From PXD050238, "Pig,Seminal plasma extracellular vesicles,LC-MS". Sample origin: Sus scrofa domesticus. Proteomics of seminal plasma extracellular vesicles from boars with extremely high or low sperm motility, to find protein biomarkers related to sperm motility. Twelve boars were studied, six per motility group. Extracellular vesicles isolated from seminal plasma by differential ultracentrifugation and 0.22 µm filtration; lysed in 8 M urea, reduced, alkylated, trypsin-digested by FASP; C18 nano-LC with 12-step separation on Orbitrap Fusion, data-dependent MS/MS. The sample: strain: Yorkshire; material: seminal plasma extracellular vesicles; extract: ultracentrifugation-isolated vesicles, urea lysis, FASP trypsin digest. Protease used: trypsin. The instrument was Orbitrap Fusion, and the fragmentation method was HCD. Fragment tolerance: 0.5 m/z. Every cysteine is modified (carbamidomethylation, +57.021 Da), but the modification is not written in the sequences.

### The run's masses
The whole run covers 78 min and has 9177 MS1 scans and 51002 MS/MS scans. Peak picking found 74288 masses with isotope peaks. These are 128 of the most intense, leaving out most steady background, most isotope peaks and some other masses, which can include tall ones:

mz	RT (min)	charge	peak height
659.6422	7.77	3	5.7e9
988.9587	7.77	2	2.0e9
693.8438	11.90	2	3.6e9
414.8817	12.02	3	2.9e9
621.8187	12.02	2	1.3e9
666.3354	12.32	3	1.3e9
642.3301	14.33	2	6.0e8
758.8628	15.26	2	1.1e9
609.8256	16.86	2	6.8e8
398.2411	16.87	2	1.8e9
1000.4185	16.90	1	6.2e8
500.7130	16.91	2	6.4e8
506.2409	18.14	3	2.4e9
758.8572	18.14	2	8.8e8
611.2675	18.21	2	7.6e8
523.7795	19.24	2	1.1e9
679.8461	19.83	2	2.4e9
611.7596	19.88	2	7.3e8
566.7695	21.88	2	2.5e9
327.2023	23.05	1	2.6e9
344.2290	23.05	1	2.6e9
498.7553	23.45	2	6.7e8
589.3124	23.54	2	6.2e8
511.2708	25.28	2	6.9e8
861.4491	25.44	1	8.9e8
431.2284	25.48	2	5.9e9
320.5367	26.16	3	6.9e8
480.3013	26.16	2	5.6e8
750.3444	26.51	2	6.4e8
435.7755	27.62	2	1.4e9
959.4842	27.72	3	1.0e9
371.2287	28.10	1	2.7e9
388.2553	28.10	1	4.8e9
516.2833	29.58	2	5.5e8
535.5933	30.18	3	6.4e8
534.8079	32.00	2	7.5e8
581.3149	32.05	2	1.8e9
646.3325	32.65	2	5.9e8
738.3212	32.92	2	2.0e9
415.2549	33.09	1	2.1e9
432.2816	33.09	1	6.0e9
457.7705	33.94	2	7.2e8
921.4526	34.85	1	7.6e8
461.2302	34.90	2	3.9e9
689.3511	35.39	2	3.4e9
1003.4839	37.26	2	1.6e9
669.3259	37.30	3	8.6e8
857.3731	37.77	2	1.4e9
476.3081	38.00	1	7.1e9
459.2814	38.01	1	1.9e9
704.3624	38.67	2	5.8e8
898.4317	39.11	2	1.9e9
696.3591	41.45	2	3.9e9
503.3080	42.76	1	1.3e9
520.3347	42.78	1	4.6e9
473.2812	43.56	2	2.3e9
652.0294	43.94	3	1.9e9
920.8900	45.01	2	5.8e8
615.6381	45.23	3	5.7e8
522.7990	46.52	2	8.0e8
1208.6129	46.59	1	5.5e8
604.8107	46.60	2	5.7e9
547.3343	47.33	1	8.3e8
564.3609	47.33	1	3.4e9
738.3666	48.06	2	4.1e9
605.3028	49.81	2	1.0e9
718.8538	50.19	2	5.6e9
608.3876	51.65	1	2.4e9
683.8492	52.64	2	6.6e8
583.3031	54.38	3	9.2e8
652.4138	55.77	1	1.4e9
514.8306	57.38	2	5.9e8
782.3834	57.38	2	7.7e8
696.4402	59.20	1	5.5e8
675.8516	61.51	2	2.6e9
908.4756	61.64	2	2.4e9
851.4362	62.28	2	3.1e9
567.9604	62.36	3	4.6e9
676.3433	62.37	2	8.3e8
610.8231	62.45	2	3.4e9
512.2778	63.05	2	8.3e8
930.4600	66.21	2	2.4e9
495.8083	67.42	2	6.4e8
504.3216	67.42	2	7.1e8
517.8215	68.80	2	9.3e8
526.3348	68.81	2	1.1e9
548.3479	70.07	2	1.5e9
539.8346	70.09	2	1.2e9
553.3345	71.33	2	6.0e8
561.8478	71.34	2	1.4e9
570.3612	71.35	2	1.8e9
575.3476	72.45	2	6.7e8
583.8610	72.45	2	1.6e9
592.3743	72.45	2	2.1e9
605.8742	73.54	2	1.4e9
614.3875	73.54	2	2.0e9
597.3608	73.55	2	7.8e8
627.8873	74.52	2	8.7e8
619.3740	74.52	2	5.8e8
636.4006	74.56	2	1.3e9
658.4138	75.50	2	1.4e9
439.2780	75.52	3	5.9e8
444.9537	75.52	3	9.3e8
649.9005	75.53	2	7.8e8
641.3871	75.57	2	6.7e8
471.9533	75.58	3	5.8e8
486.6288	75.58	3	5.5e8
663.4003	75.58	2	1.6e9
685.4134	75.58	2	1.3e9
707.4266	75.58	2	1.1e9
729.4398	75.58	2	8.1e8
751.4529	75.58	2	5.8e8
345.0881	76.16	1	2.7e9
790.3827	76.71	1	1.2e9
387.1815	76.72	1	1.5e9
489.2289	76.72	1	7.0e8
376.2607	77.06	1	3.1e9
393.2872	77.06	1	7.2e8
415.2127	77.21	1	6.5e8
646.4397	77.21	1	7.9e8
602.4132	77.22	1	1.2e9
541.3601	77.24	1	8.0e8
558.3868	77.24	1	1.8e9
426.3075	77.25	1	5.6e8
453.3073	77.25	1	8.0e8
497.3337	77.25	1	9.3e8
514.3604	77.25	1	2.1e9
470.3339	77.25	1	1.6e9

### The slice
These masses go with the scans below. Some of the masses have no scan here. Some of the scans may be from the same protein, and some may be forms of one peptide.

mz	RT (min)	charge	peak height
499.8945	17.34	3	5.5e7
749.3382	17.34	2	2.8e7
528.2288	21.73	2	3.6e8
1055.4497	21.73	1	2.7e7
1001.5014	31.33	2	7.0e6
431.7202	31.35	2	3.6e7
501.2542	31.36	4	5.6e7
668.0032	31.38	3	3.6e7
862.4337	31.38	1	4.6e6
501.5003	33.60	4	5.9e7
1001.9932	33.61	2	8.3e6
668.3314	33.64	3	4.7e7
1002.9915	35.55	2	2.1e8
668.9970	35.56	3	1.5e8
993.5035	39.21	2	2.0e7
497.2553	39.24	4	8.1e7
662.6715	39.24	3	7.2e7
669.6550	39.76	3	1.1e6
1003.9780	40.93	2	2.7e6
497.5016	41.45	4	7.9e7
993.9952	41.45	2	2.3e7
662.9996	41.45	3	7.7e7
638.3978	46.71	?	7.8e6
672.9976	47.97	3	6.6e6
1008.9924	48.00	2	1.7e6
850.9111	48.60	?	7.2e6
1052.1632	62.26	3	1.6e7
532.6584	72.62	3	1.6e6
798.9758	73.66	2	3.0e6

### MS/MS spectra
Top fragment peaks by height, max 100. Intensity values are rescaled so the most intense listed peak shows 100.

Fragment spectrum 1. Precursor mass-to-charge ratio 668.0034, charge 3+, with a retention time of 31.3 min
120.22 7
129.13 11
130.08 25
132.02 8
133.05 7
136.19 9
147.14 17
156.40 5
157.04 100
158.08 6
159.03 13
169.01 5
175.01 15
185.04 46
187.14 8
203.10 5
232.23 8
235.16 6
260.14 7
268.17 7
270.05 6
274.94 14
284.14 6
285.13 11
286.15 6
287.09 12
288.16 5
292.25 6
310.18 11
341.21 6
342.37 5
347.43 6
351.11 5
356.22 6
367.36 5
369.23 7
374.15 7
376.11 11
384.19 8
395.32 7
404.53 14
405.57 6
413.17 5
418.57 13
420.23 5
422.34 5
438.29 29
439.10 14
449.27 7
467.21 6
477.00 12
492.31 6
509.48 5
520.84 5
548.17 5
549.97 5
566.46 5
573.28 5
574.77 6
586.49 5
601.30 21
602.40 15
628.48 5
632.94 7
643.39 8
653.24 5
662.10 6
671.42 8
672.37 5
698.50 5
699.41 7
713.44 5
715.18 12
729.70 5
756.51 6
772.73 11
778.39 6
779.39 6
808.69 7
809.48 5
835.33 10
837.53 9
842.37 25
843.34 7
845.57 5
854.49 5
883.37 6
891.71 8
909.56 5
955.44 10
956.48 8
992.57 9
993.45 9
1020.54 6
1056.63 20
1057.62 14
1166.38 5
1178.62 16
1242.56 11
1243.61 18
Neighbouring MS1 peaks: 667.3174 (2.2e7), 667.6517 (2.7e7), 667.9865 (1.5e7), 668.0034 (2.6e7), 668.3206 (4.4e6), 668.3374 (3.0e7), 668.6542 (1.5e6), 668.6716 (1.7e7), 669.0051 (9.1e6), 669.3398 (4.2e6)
Labelled peaks:
* 147.14 = y1
* 284.14 = y2
* 341.21 = y3
* 438.29 = y4
* 566.46 = y5
* 713.44 = y6
* 842.37 = y7
* 955.44 = y8
* 1056.63 = y9
* 1242.56 = y10
* 671.42 = y11^2
* 909.56 = y15^2
* 185.04 = b2
* 129.13 = y1-H2O
* 130.08 = y1-NH3
* 420.23 = y4-H2O
* 268.17 = b3-H2O
* 369.23 = b4-H2O
* 643.39 = b6-H2O
* 157.04 = a2
* 159.03 = W immonium
* 843.34 = y7+i
* 956.48 = y8+i
* 1057.62 = y9+i
Ranked matches: {"ALTTNCVWTIEM[Oxidation]KPGHK": "secure"}
From: Carbohydrate-binding protein AQN-3 (P24020) (or a close relative)

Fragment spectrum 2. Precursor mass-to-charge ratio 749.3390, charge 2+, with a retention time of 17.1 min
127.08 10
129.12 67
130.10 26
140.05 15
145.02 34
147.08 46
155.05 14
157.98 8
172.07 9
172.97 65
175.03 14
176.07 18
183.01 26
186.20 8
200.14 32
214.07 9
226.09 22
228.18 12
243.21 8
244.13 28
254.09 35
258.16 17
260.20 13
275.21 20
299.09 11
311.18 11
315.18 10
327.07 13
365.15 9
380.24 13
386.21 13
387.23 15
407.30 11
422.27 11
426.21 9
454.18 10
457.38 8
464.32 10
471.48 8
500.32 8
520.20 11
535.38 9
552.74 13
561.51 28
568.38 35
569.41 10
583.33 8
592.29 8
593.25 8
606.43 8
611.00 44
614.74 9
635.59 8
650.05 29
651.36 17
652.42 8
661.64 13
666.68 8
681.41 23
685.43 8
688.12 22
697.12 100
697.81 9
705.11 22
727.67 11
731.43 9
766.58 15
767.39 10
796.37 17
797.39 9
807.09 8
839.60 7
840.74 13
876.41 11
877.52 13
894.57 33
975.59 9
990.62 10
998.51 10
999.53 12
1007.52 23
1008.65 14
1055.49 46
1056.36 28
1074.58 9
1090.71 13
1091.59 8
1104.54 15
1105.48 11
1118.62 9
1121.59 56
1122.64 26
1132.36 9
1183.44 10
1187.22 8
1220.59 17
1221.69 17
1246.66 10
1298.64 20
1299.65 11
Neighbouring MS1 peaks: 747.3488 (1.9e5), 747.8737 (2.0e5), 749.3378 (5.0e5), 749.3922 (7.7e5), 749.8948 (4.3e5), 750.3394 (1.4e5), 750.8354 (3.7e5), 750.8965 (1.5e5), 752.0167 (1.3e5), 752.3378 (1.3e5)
Labelled peaks:
* 147.08 = y1
* 260.20 = y2
* 407.30 = y3
* 464.32 = y4
* 681.41 = y6
* 796.37 = y7
* 998.51 = y9
* 1055.49 = y10
* 1183.44 = y11
* 592.29 = y11^2
* 1298.64 = y12
* 650.05 = y12^2
* 200.14 = b2
* 315.18 = b3
* 500.32 = b5
* 129.12 = y1-H2O
* 243.21 = y2-NH3
* 426.21 = b4-NH3
* 685.43 = b7-NH3
* 1220.59 = b12-H2O
* 172.07 = a2
* 797.39 = y7+i
* 1056.36 = y10+i
* 1299.65 = y12+i
Ranked matches: {"AQN[Deamidated]KGSDDCGGFLK": "secure"}
From: Carbohydrate-binding protein AQN-3 (P24020) (or a close relative)

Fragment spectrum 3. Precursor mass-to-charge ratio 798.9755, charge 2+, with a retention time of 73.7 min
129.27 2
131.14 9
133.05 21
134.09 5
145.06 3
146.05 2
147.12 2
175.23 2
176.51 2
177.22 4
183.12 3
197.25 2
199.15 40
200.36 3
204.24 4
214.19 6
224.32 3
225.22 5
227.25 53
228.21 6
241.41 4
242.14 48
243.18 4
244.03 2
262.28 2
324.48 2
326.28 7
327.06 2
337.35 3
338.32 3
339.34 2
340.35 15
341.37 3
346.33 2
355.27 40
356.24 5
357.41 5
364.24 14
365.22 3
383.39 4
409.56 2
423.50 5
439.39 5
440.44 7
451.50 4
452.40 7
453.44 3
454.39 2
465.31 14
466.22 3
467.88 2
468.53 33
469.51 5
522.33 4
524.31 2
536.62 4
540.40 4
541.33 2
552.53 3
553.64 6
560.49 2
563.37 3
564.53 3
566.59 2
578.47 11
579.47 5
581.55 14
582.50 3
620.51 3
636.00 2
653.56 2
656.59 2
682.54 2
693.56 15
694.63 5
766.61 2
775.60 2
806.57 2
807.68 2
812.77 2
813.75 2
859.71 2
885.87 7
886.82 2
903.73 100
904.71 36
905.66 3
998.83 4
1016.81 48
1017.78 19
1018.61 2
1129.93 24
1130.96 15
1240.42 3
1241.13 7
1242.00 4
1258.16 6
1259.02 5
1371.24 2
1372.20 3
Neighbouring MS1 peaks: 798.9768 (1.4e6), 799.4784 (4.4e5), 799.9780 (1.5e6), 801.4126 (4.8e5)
Labelled peaks:
* 204.24 = y2
* 364.24 = y3
* 465.31 = y4
* 578.47 = y5
* 693.56 = y6
* 806.57 = y7
* 903.73 = y8
* 452.40 = y8^2
* 1016.81 = y9
* 1129.93 = y10
* 227.25 = b2
* 340.35 = b3
* 468.53 = b4
* 581.55 = b5
* 451.50 = b4-NH3
* 564.53 = b5-NH3
* 199.15 = a2
* 440.44 = a4
* 553.64 = a5
* 365.22 = y3+i
* 466.22 = y4+i
* 469.51 = b4+i
* 579.47 = y5+i
* 582.50 = b5+i
* 1017.78 = y9+i
* 1130.96 = y10+i
Ranked matches: {"IILQILPLN[Deamidated]LTCGK": "probable"}
From: Carbohydrate-binding protein AQN-3 (P24020)

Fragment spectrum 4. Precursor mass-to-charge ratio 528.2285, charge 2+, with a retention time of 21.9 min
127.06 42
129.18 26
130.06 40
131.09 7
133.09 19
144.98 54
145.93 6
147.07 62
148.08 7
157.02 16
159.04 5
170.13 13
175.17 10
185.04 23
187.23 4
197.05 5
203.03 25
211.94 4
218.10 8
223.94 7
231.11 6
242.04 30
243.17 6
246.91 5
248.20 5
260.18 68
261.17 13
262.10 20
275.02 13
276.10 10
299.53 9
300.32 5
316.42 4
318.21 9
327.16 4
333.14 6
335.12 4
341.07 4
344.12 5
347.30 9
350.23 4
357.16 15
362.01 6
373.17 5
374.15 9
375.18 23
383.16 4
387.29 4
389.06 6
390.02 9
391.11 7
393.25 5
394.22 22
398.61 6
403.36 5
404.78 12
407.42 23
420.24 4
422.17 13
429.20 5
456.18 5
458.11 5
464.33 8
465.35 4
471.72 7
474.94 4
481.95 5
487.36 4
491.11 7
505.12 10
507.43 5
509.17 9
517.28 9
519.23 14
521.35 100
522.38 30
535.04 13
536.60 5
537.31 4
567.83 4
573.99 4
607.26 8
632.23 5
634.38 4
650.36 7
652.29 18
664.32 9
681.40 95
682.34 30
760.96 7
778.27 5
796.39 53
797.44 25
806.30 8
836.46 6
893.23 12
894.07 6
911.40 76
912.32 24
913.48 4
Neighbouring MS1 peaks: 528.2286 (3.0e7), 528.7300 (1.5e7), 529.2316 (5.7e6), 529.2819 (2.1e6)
Compared with scan 2, the neutral mass is about 442.22 Da lighter. Shared peaks include scan 2's y1, y3, y4, y6 and y7.
Labelled peaks:
* 147.07 = y1
* 407.42 = y3
* 464.33 = y4
* 521.35 = y5
* 681.40 = y6
* 796.39 = y7
* 911.40 = y8
* 144.98 = b2
* 375.18 = b4
* 535.04 = b5
* 129.18 = y1-H2O
* 664.32 = y6-NH3
* 127.06 = b2-H2O
* 242.04 = b3-H2O
* 357.16 = b4-H2O
* 517.28 = b5-H2O
* 260.18 = y2 or b3
* 519.23 = p-H2O^2
* 522.38 = y5+i
* 682.34 = y6+i
* 797.44 = y7+i
* 912.32 = y8+i
Ranked matches: {"GSDDCGGFLK": "secure"}
From: Carbohydrate-binding protein AQN-3 (P24020) (or a close relative)

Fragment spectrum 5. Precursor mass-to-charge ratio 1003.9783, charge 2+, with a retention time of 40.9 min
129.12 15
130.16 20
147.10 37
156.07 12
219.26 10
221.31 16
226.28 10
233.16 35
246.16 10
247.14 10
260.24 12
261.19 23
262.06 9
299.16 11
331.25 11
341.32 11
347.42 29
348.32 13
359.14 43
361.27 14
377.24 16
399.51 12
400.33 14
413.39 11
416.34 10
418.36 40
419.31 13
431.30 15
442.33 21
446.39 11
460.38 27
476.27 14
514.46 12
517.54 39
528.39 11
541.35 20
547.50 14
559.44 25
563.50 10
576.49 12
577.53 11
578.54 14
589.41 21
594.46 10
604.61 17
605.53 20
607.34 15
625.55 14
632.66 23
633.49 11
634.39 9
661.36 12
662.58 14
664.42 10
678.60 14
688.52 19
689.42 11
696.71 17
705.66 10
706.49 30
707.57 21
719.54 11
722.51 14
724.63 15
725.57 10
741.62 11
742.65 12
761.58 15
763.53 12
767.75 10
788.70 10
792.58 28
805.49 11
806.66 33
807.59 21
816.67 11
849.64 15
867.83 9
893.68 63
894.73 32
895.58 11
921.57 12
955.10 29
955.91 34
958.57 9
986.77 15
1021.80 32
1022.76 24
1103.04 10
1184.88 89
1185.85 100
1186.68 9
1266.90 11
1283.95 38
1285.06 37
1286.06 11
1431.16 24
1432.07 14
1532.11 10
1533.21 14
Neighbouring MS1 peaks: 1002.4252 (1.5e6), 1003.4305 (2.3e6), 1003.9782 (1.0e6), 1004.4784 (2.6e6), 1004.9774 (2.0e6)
Labelled peaks:
* 147.10 = y1
* 347.42 = y3
* 418.36 = y4
* 517.54 = y5
* 632.66 = y6
* 719.54 = y7
* 806.66 = y8
* 893.68 = y9
* 1185.85 = y11
* 260.24 = b2
* 576.49 = b6
* 788.70 = y8-H2O
* 705.66 = b7-H2O
* 419.31 = y4+i
* 633.49 = y6+i
* 807.59 = y8+i
* 894.73 = y9+i
* 1186.68 = y11+i
Ranked matches: {"VCGGTTFVYQ[Deamidated]SSSN[Deamidated]VATVK": "outside chance", "VCGGTTFVYQSSSN[Deamidated]VATVK as its M+1 isotope": "outside chance"}
A deamidated peptide is hard to tell from a heavier isotope of the unmodified one.
From: a variant or close relative of Carbohydrate-binding protein AQN-3 (P24020), if the peptide is right

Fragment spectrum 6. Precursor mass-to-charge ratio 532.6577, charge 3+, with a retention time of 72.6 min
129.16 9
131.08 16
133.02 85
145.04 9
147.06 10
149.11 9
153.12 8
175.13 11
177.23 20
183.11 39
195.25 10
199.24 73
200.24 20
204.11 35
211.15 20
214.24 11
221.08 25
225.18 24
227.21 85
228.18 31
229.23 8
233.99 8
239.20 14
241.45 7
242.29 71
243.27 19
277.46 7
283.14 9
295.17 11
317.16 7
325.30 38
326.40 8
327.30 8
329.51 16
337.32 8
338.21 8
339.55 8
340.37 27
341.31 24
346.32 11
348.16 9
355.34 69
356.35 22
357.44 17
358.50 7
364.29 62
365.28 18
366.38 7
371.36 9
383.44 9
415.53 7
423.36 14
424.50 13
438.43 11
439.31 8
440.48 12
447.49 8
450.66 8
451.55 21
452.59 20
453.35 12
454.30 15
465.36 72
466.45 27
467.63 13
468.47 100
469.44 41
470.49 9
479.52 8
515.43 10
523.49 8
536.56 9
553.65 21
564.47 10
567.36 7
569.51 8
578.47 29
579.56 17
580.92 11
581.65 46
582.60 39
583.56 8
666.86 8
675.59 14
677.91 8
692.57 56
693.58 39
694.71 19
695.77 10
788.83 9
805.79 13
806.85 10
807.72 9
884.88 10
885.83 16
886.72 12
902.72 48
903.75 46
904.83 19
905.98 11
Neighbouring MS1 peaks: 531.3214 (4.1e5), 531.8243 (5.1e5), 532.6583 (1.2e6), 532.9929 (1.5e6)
Compared with scan 3, this peptide measures about 0.99 Da lighter. The peaks in common include that scan's b2, b3, b4, b5, y2, y3, y4 and y5.
Labelled peaks:
* 147.06 = y1
* 204.11 = y2
* 364.29 = y3
* 465.36 = y4
* 578.47 = y5
* 692.57 = y6
* 902.72 = y8
* 227.21 = b2
* 340.37 = b3
* 468.47 = b4
* 581.65 = b5
* 346.32 = y3-H2O
* 199.24 = a2
* 365.28 = y3+i
* 466.45 = y4+i
* 469.44 = b4+i
Ranked matches: {"IILQILPLNLTCGK": "secure"}
From: Carbohydrate-binding protein AQN-3 (P24020)

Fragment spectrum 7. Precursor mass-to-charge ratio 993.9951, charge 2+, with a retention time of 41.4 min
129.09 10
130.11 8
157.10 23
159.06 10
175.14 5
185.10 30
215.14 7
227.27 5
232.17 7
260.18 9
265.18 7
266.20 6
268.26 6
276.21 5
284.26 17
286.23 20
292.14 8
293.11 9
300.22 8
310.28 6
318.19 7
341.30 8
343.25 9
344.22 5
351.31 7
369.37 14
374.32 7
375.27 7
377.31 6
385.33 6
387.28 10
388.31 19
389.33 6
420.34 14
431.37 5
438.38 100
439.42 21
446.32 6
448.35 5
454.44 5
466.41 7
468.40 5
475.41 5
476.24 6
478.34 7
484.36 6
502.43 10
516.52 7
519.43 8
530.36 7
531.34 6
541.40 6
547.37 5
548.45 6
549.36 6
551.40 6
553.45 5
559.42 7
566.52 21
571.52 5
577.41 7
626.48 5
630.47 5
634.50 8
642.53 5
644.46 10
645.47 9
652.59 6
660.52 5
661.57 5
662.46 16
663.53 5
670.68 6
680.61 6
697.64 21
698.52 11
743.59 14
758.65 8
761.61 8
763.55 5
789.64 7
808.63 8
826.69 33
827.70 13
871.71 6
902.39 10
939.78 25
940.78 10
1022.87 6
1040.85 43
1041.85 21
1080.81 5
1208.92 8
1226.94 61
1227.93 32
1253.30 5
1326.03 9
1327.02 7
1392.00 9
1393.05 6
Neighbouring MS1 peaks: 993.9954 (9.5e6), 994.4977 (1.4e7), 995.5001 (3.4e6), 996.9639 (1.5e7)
Relative to scan 1, this peptide measures about 15.01 Da lighter. Recurring here: scan 1's b2, y2, y3, y4 and y5. Moved by the same mass, divided by the ion's charge: that scan's y15^2 to 902.39.
Labelled peaks:
* 284.26 = y2
* 341.30 = y3
* 438.38 = y4
* 566.52 = y5
* 697.64 = y6
* 826.69 = y7
* 939.78 = y8
* 1040.85 = y9
* 1226.94 = y10
* 1326.03 = y11
* 902.39 = y15^2
* 185.10 = b2
* 286.23 = b3
* 387.28 = b4
* 502.43 = b5
* 662.46 = b6
* 761.61 = b7
* 420.34 = y4-H2O
* 548.45 = y5-H2O
* 680.61 = y6-NH3
* 808.63 = y7-H2O
* 1208.92 = y10-H2O
* 268.26 = b3-H2O
* 369.37 = b4-H2O
* 484.36 = b5-H2O
* 644.46 = b6-H2O
* 157.10 = a2
* 634.50 = a6
* 743.59 = b7-H2O or y12^2
* 159.06 = W immonium
* 439.42 = y4+i
* 698.52 = y6+i
* 827.70 = y7+i
* 940.78 = y8+i
* 1041.85 = y9+i
* 1227.93 = y10+i
* 1327.02 = y11+i
Ranked matches: {"ALTTN[Deamidated]CVWTIEMKPGHK": "secure"}
From: Carbohydrate-binding protein AQN-3 (P24020) (or a close relative)

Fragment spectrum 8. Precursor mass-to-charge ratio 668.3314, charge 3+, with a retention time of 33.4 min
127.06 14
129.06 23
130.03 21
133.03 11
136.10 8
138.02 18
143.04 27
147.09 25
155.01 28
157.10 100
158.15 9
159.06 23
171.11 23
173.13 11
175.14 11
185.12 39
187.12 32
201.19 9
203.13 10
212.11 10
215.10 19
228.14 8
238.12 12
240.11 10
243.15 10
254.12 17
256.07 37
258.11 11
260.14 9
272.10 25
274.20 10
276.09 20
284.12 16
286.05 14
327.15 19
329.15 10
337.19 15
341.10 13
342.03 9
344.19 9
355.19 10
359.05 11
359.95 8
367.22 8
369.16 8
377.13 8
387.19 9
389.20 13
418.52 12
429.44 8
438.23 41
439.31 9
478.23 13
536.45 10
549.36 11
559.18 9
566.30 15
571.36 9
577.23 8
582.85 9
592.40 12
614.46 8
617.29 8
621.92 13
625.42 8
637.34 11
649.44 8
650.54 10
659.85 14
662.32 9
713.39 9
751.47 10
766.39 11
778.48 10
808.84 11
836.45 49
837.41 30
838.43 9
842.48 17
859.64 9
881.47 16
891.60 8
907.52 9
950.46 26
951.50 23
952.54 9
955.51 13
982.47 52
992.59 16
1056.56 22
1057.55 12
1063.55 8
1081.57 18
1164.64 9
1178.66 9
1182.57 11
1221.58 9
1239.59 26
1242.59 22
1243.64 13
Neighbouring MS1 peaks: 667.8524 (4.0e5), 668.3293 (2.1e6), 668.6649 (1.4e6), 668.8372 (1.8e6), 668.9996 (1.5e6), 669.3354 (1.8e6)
Relative to scan 1, the neutral mass is about 0.98 Da heavier. The peaks in common include that scan's y3, y4, y5, y6, y7, y8, y9 and y10.
Labelled peaks:
* 147.09 = y1
* 284.12 = y2
* 341.10 = y3
* 438.23 = y4
* 566.30 = y5
* 713.39 = y6
* 842.48 = y7
* 955.51 = y8
* 478.23 = y8^2
* 1056.56 = y9
* 1242.59 = y10
* 621.92 = y10^2
* 751.47 = y12^2
* 808.84 = y13^2
* 859.64 = y14^2
* 185.12 = b2
* 387.19 = b4
* 662.32 = b6
* 129.06 = y1-H2O
* 369.16 = b4-H2O
* 157.10 = a2
* 159.06 = W immonium
* 439.31 = y4+i
* 1057.55 = y9+i
* 1243.64 = y10+i
Ranked matches: {"ALTTN[Deamidated]CVWTIEM[Oxidation]KPGHK": "secure"}
From: Carbohydrate-binding protein AQN-3 (P24020) (or a close relative)

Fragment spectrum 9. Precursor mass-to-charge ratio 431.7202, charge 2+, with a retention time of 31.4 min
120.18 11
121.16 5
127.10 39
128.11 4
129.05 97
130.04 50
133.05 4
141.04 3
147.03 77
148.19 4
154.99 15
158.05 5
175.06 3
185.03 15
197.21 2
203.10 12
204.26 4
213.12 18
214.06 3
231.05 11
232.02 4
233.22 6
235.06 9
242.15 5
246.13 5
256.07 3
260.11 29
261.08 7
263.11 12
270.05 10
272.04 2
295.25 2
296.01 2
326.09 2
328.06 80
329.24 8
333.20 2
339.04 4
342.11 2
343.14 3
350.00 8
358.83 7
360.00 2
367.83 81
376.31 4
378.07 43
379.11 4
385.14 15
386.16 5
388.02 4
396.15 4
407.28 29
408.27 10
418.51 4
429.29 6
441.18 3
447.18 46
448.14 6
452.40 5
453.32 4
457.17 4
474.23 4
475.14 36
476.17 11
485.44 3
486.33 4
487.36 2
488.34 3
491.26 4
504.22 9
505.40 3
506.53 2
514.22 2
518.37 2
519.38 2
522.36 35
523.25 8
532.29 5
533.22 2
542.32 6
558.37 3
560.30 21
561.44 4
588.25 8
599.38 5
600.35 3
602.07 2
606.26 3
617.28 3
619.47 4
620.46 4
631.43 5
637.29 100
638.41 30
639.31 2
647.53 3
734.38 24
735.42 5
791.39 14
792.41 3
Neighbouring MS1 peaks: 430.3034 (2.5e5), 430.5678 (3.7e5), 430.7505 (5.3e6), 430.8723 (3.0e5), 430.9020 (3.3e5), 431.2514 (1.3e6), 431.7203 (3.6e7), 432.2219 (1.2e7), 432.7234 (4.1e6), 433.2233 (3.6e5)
Labelled peaks:
* 147.03 = y1
* 260.11 = y2
* 407.28 = y3
* 522.36 = y4
* 637.29 = y5
* 734.38 = y6
* 367.83 = y6^2
* 791.39 = y7
* 129.05 = b2
* 242.15 = y2-H2O
* 120.18 = F immonium
* 408.27 = y3+i
* 523.25 = y4+i
* 638.41 = y5+i
* 735.42 = y6+i
* 792.41 = y7+i
Ranked matches: {"AGPDN[Deamidated]FLK": "secure"}
From: Carbohydrate-binding protein AQN-3 (P24020) (or a close relative)

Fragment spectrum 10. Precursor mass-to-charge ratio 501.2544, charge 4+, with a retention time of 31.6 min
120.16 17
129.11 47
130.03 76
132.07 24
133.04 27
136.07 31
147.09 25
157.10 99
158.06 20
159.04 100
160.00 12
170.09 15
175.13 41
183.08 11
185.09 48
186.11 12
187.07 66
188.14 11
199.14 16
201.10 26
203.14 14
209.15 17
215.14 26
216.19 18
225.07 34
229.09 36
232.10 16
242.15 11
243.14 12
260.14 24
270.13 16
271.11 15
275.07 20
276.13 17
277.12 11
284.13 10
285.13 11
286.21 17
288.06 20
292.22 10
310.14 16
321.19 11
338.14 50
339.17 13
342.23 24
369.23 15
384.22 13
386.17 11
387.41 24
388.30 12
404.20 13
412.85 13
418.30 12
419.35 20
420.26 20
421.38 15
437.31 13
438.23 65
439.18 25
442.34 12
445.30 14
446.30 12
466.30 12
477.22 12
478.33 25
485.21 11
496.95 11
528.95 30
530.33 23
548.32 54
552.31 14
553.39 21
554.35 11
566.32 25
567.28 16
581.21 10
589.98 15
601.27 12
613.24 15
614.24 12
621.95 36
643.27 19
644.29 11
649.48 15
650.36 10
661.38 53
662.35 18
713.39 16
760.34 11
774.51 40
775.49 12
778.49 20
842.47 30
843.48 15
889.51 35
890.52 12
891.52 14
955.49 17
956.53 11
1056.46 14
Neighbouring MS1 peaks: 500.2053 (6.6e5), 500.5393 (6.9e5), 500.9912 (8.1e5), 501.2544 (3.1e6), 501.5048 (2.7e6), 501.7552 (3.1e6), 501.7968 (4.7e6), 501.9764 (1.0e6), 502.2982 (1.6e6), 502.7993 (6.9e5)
Same neutral mass as scan 1, at another charge and at about the same time. Shared peaks include scan 1's y1, y2, y4, y5, y6, y7, y8 and y9.
Labelled peaks:
* 147.09 = y1
* 284.13 = y2
* 438.23 = y4
* 566.32 = y5
* 713.39 = y6
* 842.47 = y7
* 955.49 = y8
* 478.33 = y8^2
* 1056.46 = y9
* 528.95 = y9^2
* 621.95 = y10^2
* 185.09 = b2
* 286.21 = b3
* 661.38 = b6
* 760.34 = b7
* 129.11 = y1-H2O
* 130.03 = y1-NH3
* 420.26 = y4-H2O
* 548.32 = y5-H2O
* 369.23 = b4-H2O
* 643.27 = b6-H2O
* 157.10 = a2
* 159.04 = W immonium
* 439.18 = y4+i
* 662.35 = b6+i
* 843.48 = y7+i
* 956.53 = y8+i
Ranked matches: {"ALTTNCVWTIEM[Oxidation]KPGHK": "secure"}
From: Carbohydrate-binding protein AQN-3 (P24020) (or a close relative)

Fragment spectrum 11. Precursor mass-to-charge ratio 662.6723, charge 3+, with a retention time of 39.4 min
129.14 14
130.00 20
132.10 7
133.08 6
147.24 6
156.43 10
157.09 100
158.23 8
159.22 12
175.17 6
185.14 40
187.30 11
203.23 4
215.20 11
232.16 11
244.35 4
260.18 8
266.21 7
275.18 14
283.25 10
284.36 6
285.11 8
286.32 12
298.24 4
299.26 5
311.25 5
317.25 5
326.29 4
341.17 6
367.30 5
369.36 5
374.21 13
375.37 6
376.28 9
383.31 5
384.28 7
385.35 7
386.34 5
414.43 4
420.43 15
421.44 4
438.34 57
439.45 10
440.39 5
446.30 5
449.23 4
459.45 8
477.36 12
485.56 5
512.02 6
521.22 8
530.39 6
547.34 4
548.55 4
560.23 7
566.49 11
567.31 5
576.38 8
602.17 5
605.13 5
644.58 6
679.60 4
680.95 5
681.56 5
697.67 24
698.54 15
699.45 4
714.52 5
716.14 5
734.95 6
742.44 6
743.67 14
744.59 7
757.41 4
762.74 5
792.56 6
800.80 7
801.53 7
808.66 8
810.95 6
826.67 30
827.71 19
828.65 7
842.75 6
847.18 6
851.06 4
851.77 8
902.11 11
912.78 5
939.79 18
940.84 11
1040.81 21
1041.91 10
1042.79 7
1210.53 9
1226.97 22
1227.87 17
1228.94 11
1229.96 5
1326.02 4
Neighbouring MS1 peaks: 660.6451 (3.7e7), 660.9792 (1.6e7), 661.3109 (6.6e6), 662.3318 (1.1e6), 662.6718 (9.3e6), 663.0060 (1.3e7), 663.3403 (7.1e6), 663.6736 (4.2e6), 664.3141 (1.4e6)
Compared with scan 7, this peptide measures about 0.98 Da lighter. Recurring here: scan 7's y4, y5, y6, y7, y8, y9, y10 and y11.
Labelled peaks:
* 147.24 = y1
* 438.34 = y4
* 566.49 = y5
* 697.67 = y6
* 826.67 = y7
* 939.79 = y8
* 1040.81 = y9
* 521.22 = y9^2
* 1226.97 = y10
* 1326.02 = y11
* 743.67 = y12^2
* 800.80 = y13^2
* 185.14 = b2
* 286.32 = b3
* 420.43 = y4-H2O
* 548.55 = y5-H2O
* 679.60 = y6-H2O
* 808.66 = y7-H2O
* 157.09 = a2
* 159.22 = W immonium
* 439.45 = y4+i
* 567.31 = y5+i
* 827.71 = y7+i
* 940.84 = y8+i
* 1041.91 = y9+i
* 1227.87 = y10+i
Ranked matches: {"ALTTNCVWTIEMKPGHK": "secure"}
From: Carbohydrate-binding protein AQN-3 (P24020) (or a close relative)

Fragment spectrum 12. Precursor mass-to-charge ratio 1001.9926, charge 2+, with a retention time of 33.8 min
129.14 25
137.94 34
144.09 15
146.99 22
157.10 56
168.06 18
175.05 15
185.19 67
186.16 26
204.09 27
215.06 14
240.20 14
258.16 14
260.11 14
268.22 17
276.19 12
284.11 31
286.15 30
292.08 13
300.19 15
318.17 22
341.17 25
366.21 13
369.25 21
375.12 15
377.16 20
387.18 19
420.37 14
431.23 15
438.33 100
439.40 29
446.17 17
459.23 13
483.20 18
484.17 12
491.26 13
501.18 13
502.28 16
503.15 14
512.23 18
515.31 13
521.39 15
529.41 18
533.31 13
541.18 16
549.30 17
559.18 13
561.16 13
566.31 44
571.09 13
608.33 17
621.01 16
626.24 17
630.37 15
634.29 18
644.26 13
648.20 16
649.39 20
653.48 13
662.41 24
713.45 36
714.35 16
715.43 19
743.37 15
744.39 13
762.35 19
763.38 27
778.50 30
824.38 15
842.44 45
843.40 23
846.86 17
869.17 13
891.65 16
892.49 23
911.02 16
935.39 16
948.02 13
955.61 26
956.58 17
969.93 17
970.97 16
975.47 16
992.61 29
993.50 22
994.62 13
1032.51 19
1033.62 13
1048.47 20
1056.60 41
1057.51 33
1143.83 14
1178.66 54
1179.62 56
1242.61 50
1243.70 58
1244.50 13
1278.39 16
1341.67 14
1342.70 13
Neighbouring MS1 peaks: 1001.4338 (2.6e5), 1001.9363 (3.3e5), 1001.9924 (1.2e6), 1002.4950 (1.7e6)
The same neutral mass as scan 8, at another charge and at about the same time. Recurring here: scan 8's y3, y4, y5, y6, y7, y8, y9 and y10.
Labelled peaks:
* 146.99 = y1
* 284.11 = y2
* 341.17 = y3
* 438.33 = y4
* 566.31 = y5
* 713.45 = y6
* 842.44 = y7
* 955.61 = y8
* 1056.60 = y9
* 1242.61 = y10
* 1341.67 = y11
* 185.19 = b2
* 286.15 = b3
* 387.18 = b4
* 502.28 = b5
* 662.41 = b6
* 1048.47 = b9
* 129.14 = y1-H2O
* 268.22 = b3-H2O
* 369.25 = b4-H2O
* 644.26 = b6-H2O
* 743.37 = b7-H2O
* 157.10 = a2
* 258.16 = a3
* 634.29 = a6
* 439.40 = y4+i
* 714.35 = y6+i
* 843.40 = y7+i
* 956.58 = y8+i
* 1057.51 = y9+i
* 1342.70 = y11+i
Ranked matches: {"ALTTN[Deamidated]CVWTIEM[Oxidation]KPGHK": "secure"}
From: Carbohydrate-binding protein AQN-3 (P24020) (or a close relative)

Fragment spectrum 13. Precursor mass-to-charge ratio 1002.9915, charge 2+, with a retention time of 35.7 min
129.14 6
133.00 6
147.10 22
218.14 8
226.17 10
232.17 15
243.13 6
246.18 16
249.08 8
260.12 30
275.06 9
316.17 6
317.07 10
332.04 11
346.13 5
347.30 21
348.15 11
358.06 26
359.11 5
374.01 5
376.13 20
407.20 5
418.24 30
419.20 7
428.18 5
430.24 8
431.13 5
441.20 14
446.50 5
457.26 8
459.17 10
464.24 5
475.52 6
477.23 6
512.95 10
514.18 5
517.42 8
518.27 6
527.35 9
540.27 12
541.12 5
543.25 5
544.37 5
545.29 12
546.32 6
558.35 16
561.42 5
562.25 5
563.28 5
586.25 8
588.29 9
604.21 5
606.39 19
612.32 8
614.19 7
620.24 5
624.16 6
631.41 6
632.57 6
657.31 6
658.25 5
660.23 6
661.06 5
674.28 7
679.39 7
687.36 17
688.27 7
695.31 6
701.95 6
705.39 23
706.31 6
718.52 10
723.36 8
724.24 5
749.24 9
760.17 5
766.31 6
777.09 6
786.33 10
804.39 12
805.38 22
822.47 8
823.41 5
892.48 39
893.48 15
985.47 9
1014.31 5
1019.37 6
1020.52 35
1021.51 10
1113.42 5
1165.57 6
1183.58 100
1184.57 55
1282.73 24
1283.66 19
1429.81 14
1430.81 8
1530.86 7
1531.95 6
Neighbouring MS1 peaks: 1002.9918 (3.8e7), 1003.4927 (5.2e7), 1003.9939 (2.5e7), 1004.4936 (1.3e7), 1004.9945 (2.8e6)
Labelled peaks:
* 147.10 = y1
* 246.18 = y2
* 347.30 = y3
* 418.24 = y4
* 517.42 = y5
* 631.41 = y6
* 718.52 = y7
* 805.38 = y8
* 892.48 = y9
* 1020.52 = y10
* 1183.58 = y11
* 1282.73 = y12
* 1429.81 = y13
* 1530.86 = y14
* 260.12 = b2
* 317.07 = b3
* 374.01 = b4
* 723.36 = b7
* 822.47 = b8
* 985.47 = b9
* 1113.42 = b10
* 129.14 = y1-H2O
* 1165.57 = y11-H2O
* 243.13 = b2-NH3
* 457.26 = b5-H2O
* 558.35 = b6-H2O
* 705.39 = b7-H2O
* 804.39 = b8-H2O
* 232.17 = a2
* 346.13 = a4
* 695.31 = a7
* 419.20 = y4+i
* 706.31 = b7-H2O+i
* 823.41 = b8+i
* 893.48 = y9+i
* 1021.51 = y10+i
* 1184.57 = y11+i
* 1283.66 = y12+i
* 1430.81 = y13+i
* 1531.95 = y14+i
Ranked matches: {"VCGGTTFVYQSSSNVATVK": "secure"}
From: a variant or close relative of Carbohydrate-binding protein AQN-3 (P24020)

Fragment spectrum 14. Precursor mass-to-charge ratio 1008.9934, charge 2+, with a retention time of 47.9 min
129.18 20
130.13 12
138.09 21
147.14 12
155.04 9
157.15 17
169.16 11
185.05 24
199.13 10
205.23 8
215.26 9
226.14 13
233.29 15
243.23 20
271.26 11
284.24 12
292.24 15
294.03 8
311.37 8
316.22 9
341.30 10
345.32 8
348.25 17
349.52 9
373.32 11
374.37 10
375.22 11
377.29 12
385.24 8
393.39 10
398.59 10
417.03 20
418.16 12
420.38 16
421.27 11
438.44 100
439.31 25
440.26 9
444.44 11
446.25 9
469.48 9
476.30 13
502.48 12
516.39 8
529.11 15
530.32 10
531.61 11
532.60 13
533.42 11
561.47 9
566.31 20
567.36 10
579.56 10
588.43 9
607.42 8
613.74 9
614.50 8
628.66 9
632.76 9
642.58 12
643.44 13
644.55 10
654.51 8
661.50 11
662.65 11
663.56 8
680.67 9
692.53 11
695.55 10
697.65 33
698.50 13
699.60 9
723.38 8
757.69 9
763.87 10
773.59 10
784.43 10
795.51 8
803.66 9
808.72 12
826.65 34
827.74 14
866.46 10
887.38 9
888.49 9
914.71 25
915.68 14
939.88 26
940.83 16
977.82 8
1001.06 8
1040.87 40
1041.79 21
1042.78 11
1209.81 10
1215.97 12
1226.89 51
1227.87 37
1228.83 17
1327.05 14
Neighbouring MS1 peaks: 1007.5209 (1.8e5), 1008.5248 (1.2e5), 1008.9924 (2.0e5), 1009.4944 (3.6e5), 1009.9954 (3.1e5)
Labelled peaks:
* 147.14 = y1
* 284.24 = y2
* 341.30 = y3
* 438.44 = y4
* 697.65 = y6
* 826.65 = y7
* 939.88 = y8
* 1040.87 = y9
* 1226.89 = y10
* 316.22 = b3
* 532.60 = b5
* 692.53 = b6
* 977.82 = b8
* 420.38 = y4-H2O
* 773.59 = b7-H2O
* 439.31 = y4+i
* 698.50 = y6+i
* 827.74 = y7+i
* 940.83 = y8+i
* 1041.79 = y9+i
* 1227.87 = y10+i
Ranked matches: {"ALMTN[Deamidated]CVWTIEMKPGHK": "probable"}
From: a variant or close relative of Carbohydrate-binding protein AQN-3 (P24020)

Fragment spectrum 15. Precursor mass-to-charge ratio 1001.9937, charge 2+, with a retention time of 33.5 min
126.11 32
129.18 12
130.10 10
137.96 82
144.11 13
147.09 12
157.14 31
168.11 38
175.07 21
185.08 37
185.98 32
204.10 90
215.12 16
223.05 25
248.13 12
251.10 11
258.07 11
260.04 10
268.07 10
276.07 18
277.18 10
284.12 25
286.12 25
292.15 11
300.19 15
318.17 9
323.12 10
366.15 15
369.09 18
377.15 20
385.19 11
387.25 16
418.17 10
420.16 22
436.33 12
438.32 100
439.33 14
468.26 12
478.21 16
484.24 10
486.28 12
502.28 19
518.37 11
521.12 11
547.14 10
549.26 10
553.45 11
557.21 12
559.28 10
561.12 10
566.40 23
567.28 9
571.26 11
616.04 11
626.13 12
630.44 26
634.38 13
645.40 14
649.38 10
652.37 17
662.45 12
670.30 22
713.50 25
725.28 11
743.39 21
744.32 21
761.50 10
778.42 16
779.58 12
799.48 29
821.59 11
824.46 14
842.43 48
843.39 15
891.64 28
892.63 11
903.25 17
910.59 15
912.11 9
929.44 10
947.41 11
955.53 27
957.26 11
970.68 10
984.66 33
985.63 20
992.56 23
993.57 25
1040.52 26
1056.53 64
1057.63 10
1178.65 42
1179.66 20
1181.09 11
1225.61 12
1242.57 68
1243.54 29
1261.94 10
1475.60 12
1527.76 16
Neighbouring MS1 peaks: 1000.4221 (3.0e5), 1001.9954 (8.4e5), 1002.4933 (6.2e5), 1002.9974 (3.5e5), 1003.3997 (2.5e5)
Same neutral mass as scan 8, in a different charge state and at about the same time. Shared peaks include scan 8's y4, y5, y6, y7, y8, y8^2, y9 and y10.
Labelled peaks:
* 147.09 = y1
* 284.12 = y2
* 438.32 = y4
* 566.40 = y5
* 713.50 = y6
* 842.43 = y7
* 955.53 = y8
* 478.21 = y8^2
* 1056.53 = y9
* 1242.57 = y10
* 185.08 = b2
* 286.12 = b3
* 387.25 = b4
* 502.28 = b5
* 947.41 = b8
* 129.18 = y1-H2O
* 323.12 = y3-H2O
* 549.26 = y5-NH3
* 1225.61 = y10-NH3
* 268.07 = b3-H2O
* 484.24 = b5-H2O
* 743.39 = b7-H2O
* 929.44 = b8-H2O
* 157.14 = a2
* 258.07 = a3
* 439.33 = y4+i
* 567.28 = y5+i
* 843.39 = y7+i
* 1057.63 = y9+i
* 1243.54 = y10+i
Ranked matches: {"ALTTN[Deamidated]CVWTIEM[Oxidation]KPGHK": "secure"}
From: Carbohydrate-binding protein AQN-3 (P24020) (or a close relative)

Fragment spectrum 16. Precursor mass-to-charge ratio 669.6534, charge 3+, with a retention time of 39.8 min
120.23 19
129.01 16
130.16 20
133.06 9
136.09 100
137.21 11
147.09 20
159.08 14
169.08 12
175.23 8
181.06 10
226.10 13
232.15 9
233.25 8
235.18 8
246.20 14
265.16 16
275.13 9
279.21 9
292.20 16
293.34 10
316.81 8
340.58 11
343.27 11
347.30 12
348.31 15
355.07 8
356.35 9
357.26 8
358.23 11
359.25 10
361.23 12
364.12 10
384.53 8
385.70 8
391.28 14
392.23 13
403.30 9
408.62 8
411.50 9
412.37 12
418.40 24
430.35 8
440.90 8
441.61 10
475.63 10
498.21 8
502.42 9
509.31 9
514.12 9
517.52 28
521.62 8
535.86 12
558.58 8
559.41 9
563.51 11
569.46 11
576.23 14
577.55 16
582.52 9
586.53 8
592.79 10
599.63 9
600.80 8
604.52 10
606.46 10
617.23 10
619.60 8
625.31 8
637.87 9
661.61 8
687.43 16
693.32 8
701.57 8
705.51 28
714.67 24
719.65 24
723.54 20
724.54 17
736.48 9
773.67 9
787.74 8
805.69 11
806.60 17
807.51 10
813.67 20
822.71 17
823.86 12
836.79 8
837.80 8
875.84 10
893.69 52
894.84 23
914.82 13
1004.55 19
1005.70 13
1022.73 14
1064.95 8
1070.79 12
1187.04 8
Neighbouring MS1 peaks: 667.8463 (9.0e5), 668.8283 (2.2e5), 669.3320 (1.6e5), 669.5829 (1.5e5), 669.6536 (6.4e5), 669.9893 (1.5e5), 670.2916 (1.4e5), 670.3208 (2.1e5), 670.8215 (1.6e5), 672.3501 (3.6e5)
Compared with scan 13, this peptide measures about 1.97 Da heavier. Recurring here: that scan's b7, y3, y4 and y5.
Labelled peaks:
* 347.30 = y3
* 418.40 = y4
* 517.52 = y5
* 316.81 = y6^2
* 719.65 = y7
* 806.60 = y8
* 893.69 = y9
* 1022.73 = y10
* 723.54 = b7
* 701.57 = y7-H2O
* 356.35 = b4-H2O
* 705.51 = b7-H2O
* 120.23 = F immonium
* 136.09 = Y immonium
* 807.51 = y8+i
* 894.84 = y9+i
Ranked matches: {"VCGGTTFVYQ[Deamidated]SSSN[Deamidated]VATVK": "probable"}
From: a variant or close relative of Carbohydrate-binding protein AQN-3 (P24020)

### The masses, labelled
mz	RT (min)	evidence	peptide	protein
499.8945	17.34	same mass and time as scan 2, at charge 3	AQN[Deamidated]KGSDDCGGFLK	Carbohydrate-binding protein AQN-3 (P24020) (or a close relative)
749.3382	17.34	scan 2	AQN[Deamidated]KGSDDCGGFLK	Carbohydrate-binding protein AQN-3 (P24020) (or a close relative)
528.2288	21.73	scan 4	GSDDCGGFLK	Carbohydrate-binding protein AQN-3 (P24020) (or a close relative)
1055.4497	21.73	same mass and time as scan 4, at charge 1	GSDDCGGFLK	Carbohydrate-binding protein AQN-3 (P24020) (or a close relative)
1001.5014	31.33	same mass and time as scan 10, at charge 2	ALTTNCVWTIEM[Oxidation]KPGHK	Carbohydrate-binding protein AQN-3 (P24020) (or a close relative)
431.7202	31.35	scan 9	AGPDN[Deamidated]FLK	Carbohydrate-binding protein AQN-3 (P24020) (or a close relative)
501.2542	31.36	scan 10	ALTTNCVWTIEM[Oxidation]KPGHK	Carbohydrate-binding protein AQN-3 (P24020) (or a close relative)
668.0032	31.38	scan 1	ALTTNCVWTIEM[Oxidation]KPGHK	Carbohydrate-binding protein AQN-3 (P24020) (or a close relative)
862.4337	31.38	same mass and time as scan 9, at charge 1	AGPDN[Deamidated]FLK	Carbohydrate-binding protein AQN-3 (P24020) (or a close relative)
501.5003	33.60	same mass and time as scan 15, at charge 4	ALTTN[Deamidated]CVWTIEM[Oxidation]KPGHK	Carbohydrate-binding protein AQN-3 (P24020) (or a close relative)
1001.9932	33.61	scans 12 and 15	ALTTN[Deamidated]CVWTIEM[Oxidation]KPGHK	Carbohydrate-binding protein AQN-3 (P24020) (or a close relative)
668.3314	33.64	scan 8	ALTTN[Deamidated]CVWTIEM[Oxidation]KPGHK	Carbohydrate-binding protein AQN-3 (P24020) (or a close relative)
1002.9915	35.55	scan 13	VCGGTTFVYQSSSNVATVK	a variant or close relative of Carbohydrate-binding protein AQN-3 (P24020)
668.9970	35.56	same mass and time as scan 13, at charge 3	VCGGTTFVYQSSSNVATVK	a variant or close relative of Carbohydrate-binding protein AQN-3 (P24020)
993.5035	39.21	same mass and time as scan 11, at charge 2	ALTTNCVWTIEMKPGHK	Carbohydrate-binding protein AQN-3 (P24020) (or a close relative)
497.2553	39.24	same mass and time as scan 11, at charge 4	ALTTNCVWTIEMKPGHK	Carbohydrate-binding protein AQN-3 (P24020) (or a close relative)
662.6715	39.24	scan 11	ALTTNCVWTIEMKPGHK	Carbohydrate-binding protein AQN-3 (P24020) (or a close relative)
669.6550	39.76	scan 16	VCGGTTFVYQ[Deamidated]SSSN[Deamidated]VATVK	a variant or close relative of Carbohydrate-binding protein AQN-3 (P24020)
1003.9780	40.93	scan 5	VCGGTTFVYQ[Deamidated]SSSN[Deamidated]VATVK (only a guess)	a variant or close relative of Carbohydrate-binding protein AQN-3 (P24020), if the peptide is right
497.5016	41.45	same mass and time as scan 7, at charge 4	ALTTN[Deamidated]CVWTIEMKPGHK	Carbohydrate-binding protein AQN-3 (P24020) (or a close relative)
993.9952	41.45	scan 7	ALTTN[Deamidated]CVWTIEMKPGHK	Carbohydrate-binding protein AQN-3 (P24020) (or a close relative)
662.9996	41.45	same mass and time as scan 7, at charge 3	ALTTN[Deamidated]CVWTIEMKPGHK	Carbohydrate-binding protein AQN-3 (P24020) (or a close relative)
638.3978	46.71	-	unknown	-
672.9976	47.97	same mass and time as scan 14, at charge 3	ALMTN[Deamidated]CVWTIEMKPGHK	a variant or close relative of Carbohydrate-binding protein AQN-3 (P24020)
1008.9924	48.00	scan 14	ALMTN[Deamidated]CVWTIEMKPGHK	a variant or close relative of Carbohydrate-binding protein AQN-3 (P24020)
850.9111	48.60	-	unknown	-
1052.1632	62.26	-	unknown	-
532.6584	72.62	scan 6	IILQILPLNLTCGK	Carbohydrate-binding protein AQN-3 (P24020)
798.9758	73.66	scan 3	IILQILPLN[Deamidated]LTCGK	Carbohydrate-binding protein AQN-3 (P24020)

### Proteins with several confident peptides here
- Scans 1, 2, 3, 4, 6, 7, 8, 9, 10, 11, 12, 13, 14, 15 and 16: 7 peptides of Carbohydrate-binding protein AQN-3 (P24020) or of its close relatives. Scan 5 may belong here too.